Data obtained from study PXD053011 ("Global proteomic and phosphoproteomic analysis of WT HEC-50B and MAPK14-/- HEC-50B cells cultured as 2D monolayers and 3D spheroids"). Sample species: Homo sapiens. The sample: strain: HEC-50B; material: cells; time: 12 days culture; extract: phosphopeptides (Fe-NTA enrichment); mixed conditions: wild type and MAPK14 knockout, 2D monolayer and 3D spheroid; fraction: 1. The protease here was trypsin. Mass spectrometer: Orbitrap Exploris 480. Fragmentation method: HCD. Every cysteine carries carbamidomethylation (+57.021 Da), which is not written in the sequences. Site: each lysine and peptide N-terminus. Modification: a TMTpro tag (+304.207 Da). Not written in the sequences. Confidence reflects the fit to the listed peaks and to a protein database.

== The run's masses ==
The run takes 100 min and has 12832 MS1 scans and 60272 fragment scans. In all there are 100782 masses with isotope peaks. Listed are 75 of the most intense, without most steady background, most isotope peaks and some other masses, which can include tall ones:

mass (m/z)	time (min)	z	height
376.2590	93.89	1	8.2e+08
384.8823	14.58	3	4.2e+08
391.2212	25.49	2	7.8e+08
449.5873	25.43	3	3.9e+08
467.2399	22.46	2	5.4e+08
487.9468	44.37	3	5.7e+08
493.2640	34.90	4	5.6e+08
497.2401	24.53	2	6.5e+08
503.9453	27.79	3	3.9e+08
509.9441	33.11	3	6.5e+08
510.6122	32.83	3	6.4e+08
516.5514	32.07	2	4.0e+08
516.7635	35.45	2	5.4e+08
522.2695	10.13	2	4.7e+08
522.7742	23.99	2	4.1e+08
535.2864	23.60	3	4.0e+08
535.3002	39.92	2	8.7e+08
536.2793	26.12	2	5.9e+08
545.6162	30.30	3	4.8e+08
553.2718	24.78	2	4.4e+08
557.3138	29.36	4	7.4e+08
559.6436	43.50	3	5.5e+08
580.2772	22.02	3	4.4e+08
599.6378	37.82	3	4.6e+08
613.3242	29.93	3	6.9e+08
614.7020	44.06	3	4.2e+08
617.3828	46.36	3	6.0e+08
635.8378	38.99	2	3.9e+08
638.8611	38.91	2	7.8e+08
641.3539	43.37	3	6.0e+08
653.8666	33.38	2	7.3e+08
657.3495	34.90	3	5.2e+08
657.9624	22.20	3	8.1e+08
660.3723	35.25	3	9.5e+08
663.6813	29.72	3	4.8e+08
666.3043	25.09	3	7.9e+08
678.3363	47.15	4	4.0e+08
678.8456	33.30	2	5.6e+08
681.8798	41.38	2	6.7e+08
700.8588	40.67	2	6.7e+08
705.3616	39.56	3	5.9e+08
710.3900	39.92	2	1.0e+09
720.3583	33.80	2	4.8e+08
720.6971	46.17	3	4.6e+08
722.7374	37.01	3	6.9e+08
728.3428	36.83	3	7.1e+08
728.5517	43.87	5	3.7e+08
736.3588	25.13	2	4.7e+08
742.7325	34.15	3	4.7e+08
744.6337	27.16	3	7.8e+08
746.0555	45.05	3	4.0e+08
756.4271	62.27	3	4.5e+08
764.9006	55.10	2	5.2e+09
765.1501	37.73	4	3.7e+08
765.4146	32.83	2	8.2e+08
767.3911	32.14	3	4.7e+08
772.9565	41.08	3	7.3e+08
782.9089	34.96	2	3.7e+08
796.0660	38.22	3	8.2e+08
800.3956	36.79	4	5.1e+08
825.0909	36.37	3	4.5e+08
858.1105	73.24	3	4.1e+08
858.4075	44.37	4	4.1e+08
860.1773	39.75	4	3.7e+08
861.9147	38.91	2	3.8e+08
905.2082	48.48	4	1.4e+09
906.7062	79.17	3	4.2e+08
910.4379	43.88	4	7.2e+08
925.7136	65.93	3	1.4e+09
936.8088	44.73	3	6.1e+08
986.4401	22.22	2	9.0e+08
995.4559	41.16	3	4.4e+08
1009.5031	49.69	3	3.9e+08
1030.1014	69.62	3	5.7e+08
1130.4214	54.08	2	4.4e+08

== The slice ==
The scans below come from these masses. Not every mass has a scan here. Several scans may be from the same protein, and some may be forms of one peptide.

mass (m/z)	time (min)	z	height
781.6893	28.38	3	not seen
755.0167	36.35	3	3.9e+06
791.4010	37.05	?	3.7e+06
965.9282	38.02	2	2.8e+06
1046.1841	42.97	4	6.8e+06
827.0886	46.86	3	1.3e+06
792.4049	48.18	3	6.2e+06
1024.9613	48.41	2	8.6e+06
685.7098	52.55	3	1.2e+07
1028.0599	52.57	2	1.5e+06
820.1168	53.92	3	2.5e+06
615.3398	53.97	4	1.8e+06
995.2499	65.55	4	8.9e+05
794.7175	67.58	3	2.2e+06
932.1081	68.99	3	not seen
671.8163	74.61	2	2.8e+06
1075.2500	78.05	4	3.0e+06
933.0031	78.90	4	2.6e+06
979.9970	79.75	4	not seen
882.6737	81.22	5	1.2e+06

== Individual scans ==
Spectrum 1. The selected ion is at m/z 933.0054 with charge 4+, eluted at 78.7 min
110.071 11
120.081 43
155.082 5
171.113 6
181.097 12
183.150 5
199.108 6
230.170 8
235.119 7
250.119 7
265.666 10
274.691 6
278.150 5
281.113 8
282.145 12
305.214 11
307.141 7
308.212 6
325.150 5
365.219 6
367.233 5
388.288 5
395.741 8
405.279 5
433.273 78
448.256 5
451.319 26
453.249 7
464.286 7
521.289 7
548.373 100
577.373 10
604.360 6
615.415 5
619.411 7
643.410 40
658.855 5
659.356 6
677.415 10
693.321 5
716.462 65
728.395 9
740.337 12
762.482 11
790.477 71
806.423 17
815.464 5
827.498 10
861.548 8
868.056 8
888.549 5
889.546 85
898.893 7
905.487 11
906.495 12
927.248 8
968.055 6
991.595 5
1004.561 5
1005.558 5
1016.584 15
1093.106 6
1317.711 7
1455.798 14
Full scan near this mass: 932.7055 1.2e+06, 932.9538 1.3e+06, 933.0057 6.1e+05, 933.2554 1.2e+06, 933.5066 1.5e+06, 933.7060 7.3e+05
Peak annotations:
- y2, 548.37
- b5, 889.55
- b1, 433.27
- b4, 790.48
- y4, 716.46
- imm(F), 120.08
- b3, 643.41
- y1, 451.32
- y16^2, 1016.58
- y10, 1455.80
- int(PT-H2O), 181.10
- int(PHTEFQ), 740.34
- intact tag, 305.21
- imm(H), 110.07
- a4, 762.48
- y5-NH3, 827.50
- int(PPGLVL), 577.37
- y10^2, 728.40
- a5, 861.55
- int(PPGLV), 464.29
- y3, 619.41
- int(PH), 235.12
- int(GL), 171.11
- y15^2, 968.06
- int(PT), 199.11
- y2^2, 274.69
- int(PPGL), 365.22
- int(PGLV), 367.23
- int(GP), 155.08
- a1, 405.28
- y6, 991.60
- a3, 615.42
Top candidate: QPLFVPTTSGPST[Phospho]PPGLVLPHTEFQPAPK
Confidence: 25%
Not ruled out: QPLFVPTTS[Phospho]GPSTPPGLVLPHTEFQPAPK (confidence 20%); QPLFVPT[Phospho]TSGPSTPPGLVLPHTEFQPAPK (confidence 15%); QPLFVPTT[Phospho]SGPSTPPGLVLPHTEFQPAPK (confidence 15%)
The doubt is over which residue is modified.

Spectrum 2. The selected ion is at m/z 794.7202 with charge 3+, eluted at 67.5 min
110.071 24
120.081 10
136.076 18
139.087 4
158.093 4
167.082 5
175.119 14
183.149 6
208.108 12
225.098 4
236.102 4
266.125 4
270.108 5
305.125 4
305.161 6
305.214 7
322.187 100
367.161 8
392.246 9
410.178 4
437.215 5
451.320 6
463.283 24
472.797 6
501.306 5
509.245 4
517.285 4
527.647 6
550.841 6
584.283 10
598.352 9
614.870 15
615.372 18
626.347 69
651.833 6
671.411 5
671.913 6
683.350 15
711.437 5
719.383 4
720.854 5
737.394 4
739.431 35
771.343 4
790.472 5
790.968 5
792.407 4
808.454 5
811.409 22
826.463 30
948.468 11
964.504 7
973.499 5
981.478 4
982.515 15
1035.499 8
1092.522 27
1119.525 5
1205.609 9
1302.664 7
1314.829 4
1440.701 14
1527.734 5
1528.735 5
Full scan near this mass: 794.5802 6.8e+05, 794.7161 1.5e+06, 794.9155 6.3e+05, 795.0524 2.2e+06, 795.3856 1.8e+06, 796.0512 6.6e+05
Peak annotations:
- y2, 322.19
- b3, 626.35
- b4, 739.43
- b5, 826.46
- y9, 1092.52
- b2, 463.28
- imm(H), 110.07
- y6, 811.41
- imm(Y), 136.08
- b7-H3PO4, 982.52
- y5, 683.35
- y1, 175.12
- y7, 948.47
- imm(F), 120.08
- y4, 584.28
- b1, 392.25
- y10, 1205.61
- a3, 598.35
- y8, 1035.50
- intact tag, 305.21
- y11, 1302.66
- y2-NH3, 305.16
- y11^2, 651.83
- b5-H2O, 808.45
- a4, 711.44
- y3, 437.22
- int(HQ), 266.13
- y8-H2O^2, 509.25
- y1-NH3, 158.09
- int(SH), 225.10
- int(GSHQ), 410.18
Top candidate: SAYISSS[Phospho]PLGSHQVFDFR
Confidence: 85%
Not ruled out: SAYISS[Phospho]SPLGSHQVFDFR (confidence 10%)
The doubt is over which residue is modified.

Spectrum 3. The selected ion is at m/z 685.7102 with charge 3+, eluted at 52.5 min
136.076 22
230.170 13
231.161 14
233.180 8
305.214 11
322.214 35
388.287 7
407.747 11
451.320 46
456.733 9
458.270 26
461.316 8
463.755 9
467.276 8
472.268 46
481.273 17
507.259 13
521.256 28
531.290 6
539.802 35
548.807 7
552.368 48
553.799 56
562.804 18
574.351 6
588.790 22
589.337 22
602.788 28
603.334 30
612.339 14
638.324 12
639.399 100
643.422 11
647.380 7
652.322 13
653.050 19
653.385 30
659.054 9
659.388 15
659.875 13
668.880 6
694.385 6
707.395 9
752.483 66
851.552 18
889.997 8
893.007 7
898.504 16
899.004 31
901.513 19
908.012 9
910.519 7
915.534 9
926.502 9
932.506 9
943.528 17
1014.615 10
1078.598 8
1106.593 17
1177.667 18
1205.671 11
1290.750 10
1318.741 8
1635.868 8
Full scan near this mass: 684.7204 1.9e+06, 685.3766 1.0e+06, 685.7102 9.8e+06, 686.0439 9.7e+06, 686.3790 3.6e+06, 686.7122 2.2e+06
Peak annotations:
- y3, 639.40
- y4, 752.48
- b7-H3PO4^2, 553.80
- y2, 552.37
- b6-H3PO4^2, 472.27
- y1, 451.32
- b3-H3PO4^2, 322.21
- b8-H3PO4^2, 603.33
- parent-H3PO4^3 iso1, 653.39
- b6^2, 521.26
- b7^2, 602.79
- imm(Y), 136.08
- parent-H3PO4^3, 653.05
- y5, 851.55
- b7-H3PO4, 1106.59
- b6-H3PO4, 943.53
- b1^2, 231.16
- b9-H3PO4^2, 659.88
- b8^2, 652.32
- intact tag, 305.21
- b3-H3PO4, 643.42
- b5-H3PO4^2, 407.75
- y6, 1014.62
- b5^2, 456.73
- b1, 461.32
- b9-H3PO4, 1318.74
Top candidate: RLS[Phospho]GNEYVLSTK
Confidence: 99%

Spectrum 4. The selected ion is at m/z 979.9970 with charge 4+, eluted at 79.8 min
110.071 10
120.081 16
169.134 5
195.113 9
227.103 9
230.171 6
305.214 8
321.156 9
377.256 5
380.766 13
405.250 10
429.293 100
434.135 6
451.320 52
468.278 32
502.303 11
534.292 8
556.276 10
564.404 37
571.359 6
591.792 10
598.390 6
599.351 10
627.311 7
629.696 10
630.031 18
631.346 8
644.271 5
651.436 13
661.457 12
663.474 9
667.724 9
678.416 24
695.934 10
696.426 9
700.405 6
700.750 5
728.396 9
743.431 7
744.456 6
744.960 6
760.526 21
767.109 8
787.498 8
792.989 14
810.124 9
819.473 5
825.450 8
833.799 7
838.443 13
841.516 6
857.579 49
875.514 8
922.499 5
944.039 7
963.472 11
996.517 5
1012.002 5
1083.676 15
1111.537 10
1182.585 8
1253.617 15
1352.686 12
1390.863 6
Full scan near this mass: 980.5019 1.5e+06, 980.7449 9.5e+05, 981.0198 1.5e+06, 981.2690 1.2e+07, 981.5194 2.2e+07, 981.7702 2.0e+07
Peak annotations: -
Top candidate: unknown

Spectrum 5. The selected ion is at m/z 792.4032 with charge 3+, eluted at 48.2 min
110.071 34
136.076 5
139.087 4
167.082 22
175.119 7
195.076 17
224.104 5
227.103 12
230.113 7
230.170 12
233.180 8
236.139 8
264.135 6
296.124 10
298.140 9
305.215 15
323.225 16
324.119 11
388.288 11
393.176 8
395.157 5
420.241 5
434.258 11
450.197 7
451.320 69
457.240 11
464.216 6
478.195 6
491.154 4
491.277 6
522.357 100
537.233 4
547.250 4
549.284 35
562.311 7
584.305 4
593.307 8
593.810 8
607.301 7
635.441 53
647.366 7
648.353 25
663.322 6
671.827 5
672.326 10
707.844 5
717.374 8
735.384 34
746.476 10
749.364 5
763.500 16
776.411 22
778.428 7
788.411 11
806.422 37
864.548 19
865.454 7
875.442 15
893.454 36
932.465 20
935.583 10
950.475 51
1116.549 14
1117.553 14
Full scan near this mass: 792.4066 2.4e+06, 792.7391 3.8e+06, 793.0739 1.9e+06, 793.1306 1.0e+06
Peak annotations:
- y2, 522.36
- y1, 451.32
- y3, 635.44
- b7, 950.48
- b5, 806.42
- b6, 893.45
- b2, 549.28
- b4, 735.38
- b3, 648.35
- b7-H2O, 932.47
- y5, 864.55
- y4, 763.50
- intact tag, 305.22
- b6-H2O, 875.44
- b9-H3PO4 iso1, 1117.55
- b9-H3PO4, 1116.55
- int(PE), 227.10
- b5-H2O, 788.41
- b1, 434.26
- y6, 935.58
- y4-NH3, 746.48
- int(PEA), 298.14
- b4-H2O, 717.37
- a5, 778.43
- int(TQ), 230.11
- a6, 865.45
- int(PS[Phospho]PE), 491.15
Top candidate: EDVSASGPS[Phospho]PEATQLAK
Confidence: 99%

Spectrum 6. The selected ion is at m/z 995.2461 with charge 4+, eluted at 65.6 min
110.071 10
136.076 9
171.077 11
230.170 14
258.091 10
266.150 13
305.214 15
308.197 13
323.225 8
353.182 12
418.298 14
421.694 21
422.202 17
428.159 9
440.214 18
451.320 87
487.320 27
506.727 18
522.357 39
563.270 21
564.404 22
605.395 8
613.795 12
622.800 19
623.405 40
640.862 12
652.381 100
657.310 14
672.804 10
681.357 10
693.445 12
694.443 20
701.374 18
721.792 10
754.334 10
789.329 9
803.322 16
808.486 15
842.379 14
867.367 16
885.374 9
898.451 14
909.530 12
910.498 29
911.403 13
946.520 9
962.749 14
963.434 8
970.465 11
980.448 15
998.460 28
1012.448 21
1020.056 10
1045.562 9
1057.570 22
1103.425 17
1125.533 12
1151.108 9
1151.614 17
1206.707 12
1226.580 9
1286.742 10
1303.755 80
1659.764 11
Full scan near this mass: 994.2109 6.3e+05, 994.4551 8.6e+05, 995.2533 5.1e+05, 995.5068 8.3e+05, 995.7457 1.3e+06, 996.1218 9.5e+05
Peak annotations:
- y10^2, 652.38
- y1, 451.32
- y10, 1303.76
- y3, 623.41
- y2, 522.36
- b2-H3PO4, 487.32
- b6-H2O, 1012.45
- y4, 694.44
- int(PPASS), 440.21
- y20^2 iso1, 1151.61
- intact tag, 305.21
- y5, 808.49
- b1, 418.30
- b4, 842.38
- b5-H2O, 911.40
- int(PPA), 266.15
- int(LPP), 308.20
- y9, 1206.71
- int(ASPP), 353.18
- b7-H2O, 1125.53
- y6, 909.53
- b13-H2O, 1659.76
- int(PC), 258.09
- b8-H2O, 1226.58
- y20^2, 1151.11
- b7-H3PO4, 1045.56
- y3-H2O, 605.40
Top candidate: IS[Phospho]PCSTLTSSTASPPASSPCSTLPPISTNATAK
Confidence: 90%

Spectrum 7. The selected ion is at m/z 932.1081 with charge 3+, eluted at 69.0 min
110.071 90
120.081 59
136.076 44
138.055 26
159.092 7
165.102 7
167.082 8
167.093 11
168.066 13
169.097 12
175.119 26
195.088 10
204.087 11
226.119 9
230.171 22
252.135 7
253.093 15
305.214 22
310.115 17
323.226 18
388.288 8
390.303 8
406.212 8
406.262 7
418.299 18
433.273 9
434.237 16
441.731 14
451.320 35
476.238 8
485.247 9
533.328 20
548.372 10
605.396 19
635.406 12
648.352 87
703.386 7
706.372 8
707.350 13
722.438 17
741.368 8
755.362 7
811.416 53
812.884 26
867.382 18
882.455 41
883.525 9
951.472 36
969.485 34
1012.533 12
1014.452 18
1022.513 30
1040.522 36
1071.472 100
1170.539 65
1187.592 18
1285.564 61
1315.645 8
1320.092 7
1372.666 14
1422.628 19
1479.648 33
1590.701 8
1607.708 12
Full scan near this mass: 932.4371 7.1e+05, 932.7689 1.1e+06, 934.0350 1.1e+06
Peak annotations:
- y9, 1071.47
- imm(H), 110.07
- b3, 648.35
- y10, 1170.54
- y11, 1285.56
- imm(F), 120.08
- b4, 811.42
- imm(Y), 136.08
- b5, 882.46
- b6-H2O, 951.47
- b7, 1040.52
- b6, 969.49
- y13, 1479.65
- b7-H2O, 1022.51
- b12^2, 812.88
- y1, 175.12
- intact tag, 305.21
- b2, 533.33
- y12, 1422.63
- b8, 1187.59
- y7, 867.38
- y8, 1014.45
- b1, 418.30
- int(GHD), 310.12
- y4, 434.24
- int(HD), 253.09
- b10, 1372.67
- y6, 707.35
- y14, 1607.71
- a7, 1012.53
- int(GH-CO), 167.09
- int(GH), 195.09
- a1, 390.30
- b9, 1315.65
- b11^2, 755.36
Top candidate: LDDYASAFQGHDVGFCCLGTTR
Confidence: 90%

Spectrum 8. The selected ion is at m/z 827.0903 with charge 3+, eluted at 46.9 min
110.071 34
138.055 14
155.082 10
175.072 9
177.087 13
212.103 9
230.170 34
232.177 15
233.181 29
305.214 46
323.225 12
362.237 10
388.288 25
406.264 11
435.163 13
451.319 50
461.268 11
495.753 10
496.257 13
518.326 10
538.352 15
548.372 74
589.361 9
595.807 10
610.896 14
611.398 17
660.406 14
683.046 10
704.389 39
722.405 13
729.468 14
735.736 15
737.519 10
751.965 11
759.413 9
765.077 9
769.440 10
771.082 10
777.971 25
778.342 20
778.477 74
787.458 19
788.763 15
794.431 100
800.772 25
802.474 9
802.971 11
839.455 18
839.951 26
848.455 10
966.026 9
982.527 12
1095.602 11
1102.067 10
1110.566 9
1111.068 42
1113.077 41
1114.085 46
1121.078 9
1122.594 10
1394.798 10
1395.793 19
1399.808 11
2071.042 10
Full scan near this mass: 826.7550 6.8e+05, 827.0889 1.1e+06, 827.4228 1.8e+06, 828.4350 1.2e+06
Peak annotations:
- parent-H3PO4^3, 794.43
- intact tag, 305.21
- b5, 704.39
- y14-H3PO4^2 iso1, 839.95
- y9, 778.34
- y14-H3PO4^2, 839.46
- y2, 177.09
- b10-H3PO4^2 iso1, 802.97
- b1, 362.24
- b3, 518.33
- b14-NH3, 2071.04
- b4, 589.36
- b10-H3PO4^2, 802.47
Top candidate: GGVADS[Phospho]RELKPMASGASSA
Confidence: 90%

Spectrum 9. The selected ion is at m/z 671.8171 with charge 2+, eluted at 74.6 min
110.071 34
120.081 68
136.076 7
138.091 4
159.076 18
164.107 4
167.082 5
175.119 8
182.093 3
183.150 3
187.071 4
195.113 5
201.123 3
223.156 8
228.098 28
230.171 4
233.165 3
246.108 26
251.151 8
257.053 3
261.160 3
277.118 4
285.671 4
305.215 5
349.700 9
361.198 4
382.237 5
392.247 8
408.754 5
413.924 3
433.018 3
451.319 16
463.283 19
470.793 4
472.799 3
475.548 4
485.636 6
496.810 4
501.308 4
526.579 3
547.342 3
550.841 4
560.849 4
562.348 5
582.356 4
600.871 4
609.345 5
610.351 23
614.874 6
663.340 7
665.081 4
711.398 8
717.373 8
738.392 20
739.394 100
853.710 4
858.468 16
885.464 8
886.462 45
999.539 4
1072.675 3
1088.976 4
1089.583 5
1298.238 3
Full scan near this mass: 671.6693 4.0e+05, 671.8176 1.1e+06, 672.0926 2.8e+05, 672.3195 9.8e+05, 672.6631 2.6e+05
Peak annotations:
- b4, 739.39
- imm(F), 120.08
- b5, 886.46
- y3-H3PO4, 246.11
- b3, 610.35
- b2, 463.28
- y2-H3PO4, 159.08
- a5, 858.47
- b1, 392.25
- a4, 711.40
- intact tag, 305.22
- a3, 582.36
- int(FE), 277.12
- b6, 999.54
- int(FL-CO), 233.17
- y2, 257.05
- int(FL), 261.16
- int(LS), 201.12
Top candidate: SAFEFLSS[Phospho]A
Confidence: 90%
Not ruled out: SAFEFLS[Phospho]SA (confidence 5%)
The doubt is over which residue is modified.

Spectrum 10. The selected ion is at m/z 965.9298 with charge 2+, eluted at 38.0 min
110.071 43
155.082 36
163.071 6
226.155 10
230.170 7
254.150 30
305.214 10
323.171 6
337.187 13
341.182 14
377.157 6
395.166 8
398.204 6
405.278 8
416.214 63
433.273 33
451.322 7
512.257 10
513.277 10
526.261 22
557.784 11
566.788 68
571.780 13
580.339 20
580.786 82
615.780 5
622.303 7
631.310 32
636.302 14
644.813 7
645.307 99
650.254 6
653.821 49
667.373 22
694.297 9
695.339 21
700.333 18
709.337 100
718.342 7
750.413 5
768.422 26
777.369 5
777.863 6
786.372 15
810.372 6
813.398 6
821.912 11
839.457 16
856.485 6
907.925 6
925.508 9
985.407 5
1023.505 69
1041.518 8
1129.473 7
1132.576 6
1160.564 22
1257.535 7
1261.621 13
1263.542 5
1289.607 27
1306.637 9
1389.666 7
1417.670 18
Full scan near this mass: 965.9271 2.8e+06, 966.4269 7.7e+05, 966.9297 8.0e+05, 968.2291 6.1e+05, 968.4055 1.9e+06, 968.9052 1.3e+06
Peak annotations:
- b10-H3PO4^2, 709.34
- b9-H3PO4^2, 645.31
- b8-H3PO4^2, 580.79
- b7-H3PO4, 1023.51
- y5, 416.21
- imm(H), 110.07
- int(PG), 155.08
- b1, 433.27
- int(PGV), 254.15
- b9-H3PO4, 1289.61
- b4, 768.42
- b3, 667.37
- b8-H3PO4, 1160.56
- y6-H2O, 526.26
- b2, 580.34
- b10-H3PO4, 1417.67
- b5, 839.46
- b12-H3PO4^2, 786.37
- int(PGVS), 341.18
- intact tag, 305.21
- b9^2, 694.30
- a1, 405.28
- int(HEQ), 395.17
- int(HEQ-H2O), 377.16
- y8, 810.37
- y2, 163.07
- y5-H2O, 398.20
- b4-H2O, 750.41
Top candidate: QFSTAS[Phospho]DHEQPGVSG
Confidence: 99%

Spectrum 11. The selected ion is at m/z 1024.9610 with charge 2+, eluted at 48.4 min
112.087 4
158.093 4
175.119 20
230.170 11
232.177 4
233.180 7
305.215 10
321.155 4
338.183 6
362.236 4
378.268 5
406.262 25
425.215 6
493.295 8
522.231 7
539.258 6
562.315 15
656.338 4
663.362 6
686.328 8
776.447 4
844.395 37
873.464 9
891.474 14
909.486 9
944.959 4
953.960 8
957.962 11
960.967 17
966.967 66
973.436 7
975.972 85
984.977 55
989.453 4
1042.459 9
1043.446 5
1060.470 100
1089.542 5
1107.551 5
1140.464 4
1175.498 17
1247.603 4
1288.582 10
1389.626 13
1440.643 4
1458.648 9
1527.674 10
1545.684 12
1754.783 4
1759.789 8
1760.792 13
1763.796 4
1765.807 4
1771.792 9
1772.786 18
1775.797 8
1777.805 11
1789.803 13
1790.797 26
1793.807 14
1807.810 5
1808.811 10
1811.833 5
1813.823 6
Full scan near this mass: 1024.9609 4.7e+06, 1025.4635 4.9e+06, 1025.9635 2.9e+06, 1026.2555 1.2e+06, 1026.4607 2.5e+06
Peak annotations:
- y9, 1060.47
- parent-H3PO4^2, 975.97
- y7, 844.40
- b1, 406.26
- y1, 175.12
- y10, 1175.50
- b3-H3PO4, 562.32
- b6-H3PO4, 891.47
- y12, 1389.63
- y14-H3PO4, 1545.68
- intact tag, 305.22
- y11, 1288.58
- y9-H2O, 1042.46
- y13-H3PO4, 1458.65
- b2, 493.30
- y5, 686.33
- y4-NH3, 522.23
- y8, 973.44
- y4, 539.26
- b4-H3PO4, 663.36
- y3, 425.22
- y2, 338.18
- a1, 378.27
- y9-NH3, 1043.45
- b8-H3PO4, 1107.55
- b5-H3PO4, 776.45
- y2-NH3, 321.16
- y1-NH3, 158.09
- b6, 989.45
- imm(R-NH3), 112.09
Top candidate: TSS[Phospho]TLDSEGTFNSYR
Confidence: 98%

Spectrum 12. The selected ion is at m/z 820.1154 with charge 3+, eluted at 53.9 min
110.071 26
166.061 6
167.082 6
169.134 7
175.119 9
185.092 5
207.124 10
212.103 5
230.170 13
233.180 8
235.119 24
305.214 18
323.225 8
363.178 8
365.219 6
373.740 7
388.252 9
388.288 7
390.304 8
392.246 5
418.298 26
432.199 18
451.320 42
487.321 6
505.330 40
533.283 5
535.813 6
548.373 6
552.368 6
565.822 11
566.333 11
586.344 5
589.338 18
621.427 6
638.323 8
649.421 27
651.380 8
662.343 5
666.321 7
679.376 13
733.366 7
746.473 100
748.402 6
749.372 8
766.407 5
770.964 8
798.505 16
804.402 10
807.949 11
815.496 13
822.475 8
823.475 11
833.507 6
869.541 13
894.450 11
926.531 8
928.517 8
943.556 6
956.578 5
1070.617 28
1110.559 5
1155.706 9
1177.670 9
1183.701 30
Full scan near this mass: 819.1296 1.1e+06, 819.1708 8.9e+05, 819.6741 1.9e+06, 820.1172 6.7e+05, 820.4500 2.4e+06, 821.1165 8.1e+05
Peak annotations:
- y4, 746.47
- y1, 451.32
- b2, 505.33
- b10, 1183.70
- b9, 1070.62
- y3, 649.42
- imm(H), 110.07
- b1, 418.30
- int(PH), 235.12
- y8-H3PO4^2, 589.34
- intact tag, 305.21
- b5, 798.51
- b6, 869.54
- y5-H3PO4, 815.50
- b14-H3PO4^2, 807.95
- int(PH-CO), 207.12
- a10, 1155.71
- y8-H3PO4, 1177.67
- a1, 390.30
- int(PHQ), 363.18
- y16-H3PO4^2, 928.52
- y8^2, 638.32
- y4^2, 373.74
- y6-H3PO4, 943.56
- y2, 552.37
- int(PPVA), 365.22
- int(SP-H2O), 167.08
- b2-H2O, 487.32
- int(SP), 185.09
- b7, 956.58
Top candidate: LSPPVASGGIPHQS[Phospho]PPTK
Confidence: 99%

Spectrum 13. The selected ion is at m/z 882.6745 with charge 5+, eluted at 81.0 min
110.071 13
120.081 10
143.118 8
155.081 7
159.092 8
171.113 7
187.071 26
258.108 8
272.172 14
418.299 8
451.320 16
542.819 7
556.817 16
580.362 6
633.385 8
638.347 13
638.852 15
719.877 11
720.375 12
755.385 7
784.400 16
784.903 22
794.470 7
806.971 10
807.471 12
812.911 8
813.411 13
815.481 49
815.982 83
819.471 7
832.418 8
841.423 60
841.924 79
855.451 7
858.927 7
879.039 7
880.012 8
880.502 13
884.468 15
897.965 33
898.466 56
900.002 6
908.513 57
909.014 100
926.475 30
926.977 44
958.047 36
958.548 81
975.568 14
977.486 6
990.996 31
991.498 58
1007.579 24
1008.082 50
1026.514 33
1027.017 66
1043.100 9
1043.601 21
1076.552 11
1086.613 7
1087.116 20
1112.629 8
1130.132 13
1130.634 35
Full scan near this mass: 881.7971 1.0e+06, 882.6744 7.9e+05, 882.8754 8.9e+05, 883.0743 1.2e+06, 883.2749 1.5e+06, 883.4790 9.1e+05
Peak annotations:
- y17^2 iso1, 909.01
- y15^2 iso1, 815.98
- y18^2 iso1, 958.55
- b12^2 iso1, 841.92
- b16^2 iso1, 1027.02
- b12^2, 841.42
- b15^2 iso1, 991.50
- y17^2, 908.51
- b13^2 iso1, 898.47
- y19^2 iso1, 1008.08
- y15^2, 815.48
- b14^2 iso1, 926.98
- y18^2, 958.05
- y22^2 iso1, 1130.63
- b13^2, 897.97
- b16^2, 1026.51
- b15^2, 991.00
- b14^2, 926.48
- y19^2, 1007.58
- b10^2 iso1, 784.90
- b7^2, 556.82
- b10^2, 784.40
- b8^2 iso1, 638.85
- y2, 272.17
- b6, 975.57
- y22^2, 1130.13
- b11^2 iso1, 813.41
- b8^2, 638.35
- imm(H), 110.07
- y15-NH3^2 iso1, 807.47
- b9^2 iso1, 720.38
- b9^2, 719.88
- y15-NH3^2, 806.97
- y20^2, 1043.10
- b12-H2O^2, 832.42
- b7, 1112.63
- b1, 418.30
- int(GEA), 258.11
- b11^2, 812.91
- y21^2, 1086.61
- y7-NH3, 794.47
- y17-NH3^2, 900.00
Top candidate: ILTVEDHYYEGGIGEAVSSAVVGEPGITVTHLAVNRVPR
Confidence: 99%

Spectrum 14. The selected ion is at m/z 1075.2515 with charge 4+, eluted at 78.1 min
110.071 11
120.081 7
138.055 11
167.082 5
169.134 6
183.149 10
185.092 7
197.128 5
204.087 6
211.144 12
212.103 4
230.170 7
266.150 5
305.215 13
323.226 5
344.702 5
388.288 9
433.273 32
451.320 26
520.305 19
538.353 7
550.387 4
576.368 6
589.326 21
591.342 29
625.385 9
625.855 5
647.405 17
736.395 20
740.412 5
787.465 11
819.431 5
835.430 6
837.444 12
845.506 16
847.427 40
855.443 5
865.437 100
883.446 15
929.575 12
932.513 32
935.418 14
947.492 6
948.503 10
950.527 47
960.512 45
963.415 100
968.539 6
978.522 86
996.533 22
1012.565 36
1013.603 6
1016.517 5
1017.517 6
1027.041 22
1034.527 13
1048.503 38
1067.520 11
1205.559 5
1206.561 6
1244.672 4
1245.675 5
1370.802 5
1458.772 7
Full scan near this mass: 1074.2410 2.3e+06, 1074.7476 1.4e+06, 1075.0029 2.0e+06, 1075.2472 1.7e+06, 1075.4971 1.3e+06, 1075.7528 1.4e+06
Peak annotations:
- b3, 591.34
- y1, 451.32
- b2, 520.31
- intact tag, 305.22
- b7, 1034.53
- b5, 787.47
- y7, 1067.52
- b6 iso1, 948.50
- y3, 625.39
- y2, 538.35
- imm(F), 120.08
- b6, 947.49
- b7-H2O iso1, 1017.52
- y4, 740.41
- y5, 855.44
- y22-H3PO4^2, 1205.56
- b7-H2O, 1016.52
- b9 iso1, 1245.68
- b9, 1244.67
Top candidate: SQAPVCSPLVFSDPLMGPASASSSNPSSS[Phospho]PDDDSSK picked at isotope +1
Confidence: 40%
Not ruled out: SQAPVCSPLVFSDPLMGPASASSSNPS[Phospho]SSPDDDSSK picked at isotope +1 (confidence 10%); SQAPVCSPLVFSDPLMGPASASSSNPSS[Phospho]SPDDDSSK picked at isotope +1 (confidence 10%); SQAPVCSPLVFSDPLMGPASASSS[Phospho]NPSSSPDDDSSK picked at isotope +1 (confidence 5%)
The doubt is over which residue is modified.

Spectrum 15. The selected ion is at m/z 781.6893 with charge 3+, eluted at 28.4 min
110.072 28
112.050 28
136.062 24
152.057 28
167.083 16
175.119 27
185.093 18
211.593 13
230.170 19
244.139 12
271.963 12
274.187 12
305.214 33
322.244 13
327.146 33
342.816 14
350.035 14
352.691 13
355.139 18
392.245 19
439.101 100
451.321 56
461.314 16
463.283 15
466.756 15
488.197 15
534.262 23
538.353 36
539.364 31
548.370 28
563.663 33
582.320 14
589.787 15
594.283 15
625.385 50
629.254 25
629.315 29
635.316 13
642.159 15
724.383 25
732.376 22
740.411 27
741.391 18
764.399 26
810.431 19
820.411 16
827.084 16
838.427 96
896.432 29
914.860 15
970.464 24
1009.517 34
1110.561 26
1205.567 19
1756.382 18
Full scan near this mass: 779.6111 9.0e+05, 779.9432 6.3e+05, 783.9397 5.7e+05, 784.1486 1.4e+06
Peak annotations:
- b6, 838.43
- y1, 451.32
- y3, 625.39
- y2, 538.35
- intact tag, 305.21
- y4, 740.41
- b5, 724.38
- y6, 970.46
- y7^2, 534.26
- a6, 810.43
- b1, 392.25
- b6-H2O, 820.41
- b2, 463.28
Top candidate: SASSSNPSSS[Phospho]PDDDSSK
Confidence: 55%
Not ruled out: SASSSNPSS[Phospho]SPDDDSSK (confidence 25%); SASSSNPS[Phospho]SSPDDDSSK (confidence 20%)
The doubt is over which residue is modified.

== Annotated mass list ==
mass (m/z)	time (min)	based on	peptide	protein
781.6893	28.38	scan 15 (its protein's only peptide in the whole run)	SASSSNPSSS[Phospho]PDDDSSK (site uncertain)	TBC1D5 (rests on one peptide)
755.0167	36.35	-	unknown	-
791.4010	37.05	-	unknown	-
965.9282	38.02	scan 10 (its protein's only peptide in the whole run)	QFSTAS[Phospho]DHEQPGVSG	TBC1D9B (rests on one peptide)
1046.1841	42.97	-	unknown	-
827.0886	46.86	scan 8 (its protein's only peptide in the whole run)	GGVADS[Phospho]RELKPMASGASSA	SLC44A1 (rests on one peptide)
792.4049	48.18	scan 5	EDVSASGPS[Phospho]PEATQLAK	SPEN
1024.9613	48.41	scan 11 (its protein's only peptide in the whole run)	TSS[Phospho]TLDSEGTFNSYR	TBC1D5 (rests on one peptide)
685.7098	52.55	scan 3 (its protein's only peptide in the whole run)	RLS[Phospho]GNEYVLSTK	PDE8A (rests on one peptide)
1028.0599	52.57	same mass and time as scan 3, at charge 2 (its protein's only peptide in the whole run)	RLS[Phospho]GNEYVLSTK	PDE8A (rests on one peptide)
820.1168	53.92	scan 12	LSPPVASGGIPHQS[Phospho]PPTK	SPEN
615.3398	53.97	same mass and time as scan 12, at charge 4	LSPPVASGGIPHQS[Phospho]PPTK	SPEN
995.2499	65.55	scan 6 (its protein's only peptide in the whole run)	IS[Phospho]PCSTLTSSTASPPASSPCSTLPPISTNATAK	TANC2 (rests on one peptide)
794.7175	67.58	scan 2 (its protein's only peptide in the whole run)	SAYISSS[Phospho]PLGSHQVFDFR (site uncertain)	TANC2 (rests on one peptide)
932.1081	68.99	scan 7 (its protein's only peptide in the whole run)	LDDYASAFQGHDVGFCCLGTTR	HTATIP2 (rests on one peptide)
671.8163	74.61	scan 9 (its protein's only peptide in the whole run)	SAFEFLSS[Phospho]A (site uncertain)	MDH1 (rests on one peptide)
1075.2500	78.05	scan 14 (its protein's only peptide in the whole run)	SQAPVCSPLVFSDPLMGPASASSSNPSSS[Phospho]PDDDSSK picked at isotope +1 (only a guess)	TBC1D5, if the peptide is right (rests on one peptide)
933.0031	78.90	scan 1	QPLFVPTTSGPST[Phospho]PPGLVLPHTEFQPAPK (only a guess)	SPEN, if the peptide is right
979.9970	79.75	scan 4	unknown	-
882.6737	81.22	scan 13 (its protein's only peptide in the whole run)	ILTVEDHYYEGGIGEAVSSAVVGEPGITVTHLAVNRVPR	TKT (rests on one peptide)

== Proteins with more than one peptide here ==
- Scans 2 and 6: 2 peptides of Protein TANC2 (TANC2, Q9HCD6). These scans cover residues 128-160 and 1452-1469 of its 1990 residues.
- Scans 5 and 12: 2 peptides of Msx2-interacting protein (SPEN, Q96T58). These scans cover residues 2151-2167 and 2480-2497 of its 3664 residues. Scan 1 may belong here too.
- Scans 11 and 15: 2 peptides of TBC1 domain family member 5 (TBC1D5, Q92609). These scans cover residues 42-56 and 767-783 of its 795 residues. Scan 14 may belong here too.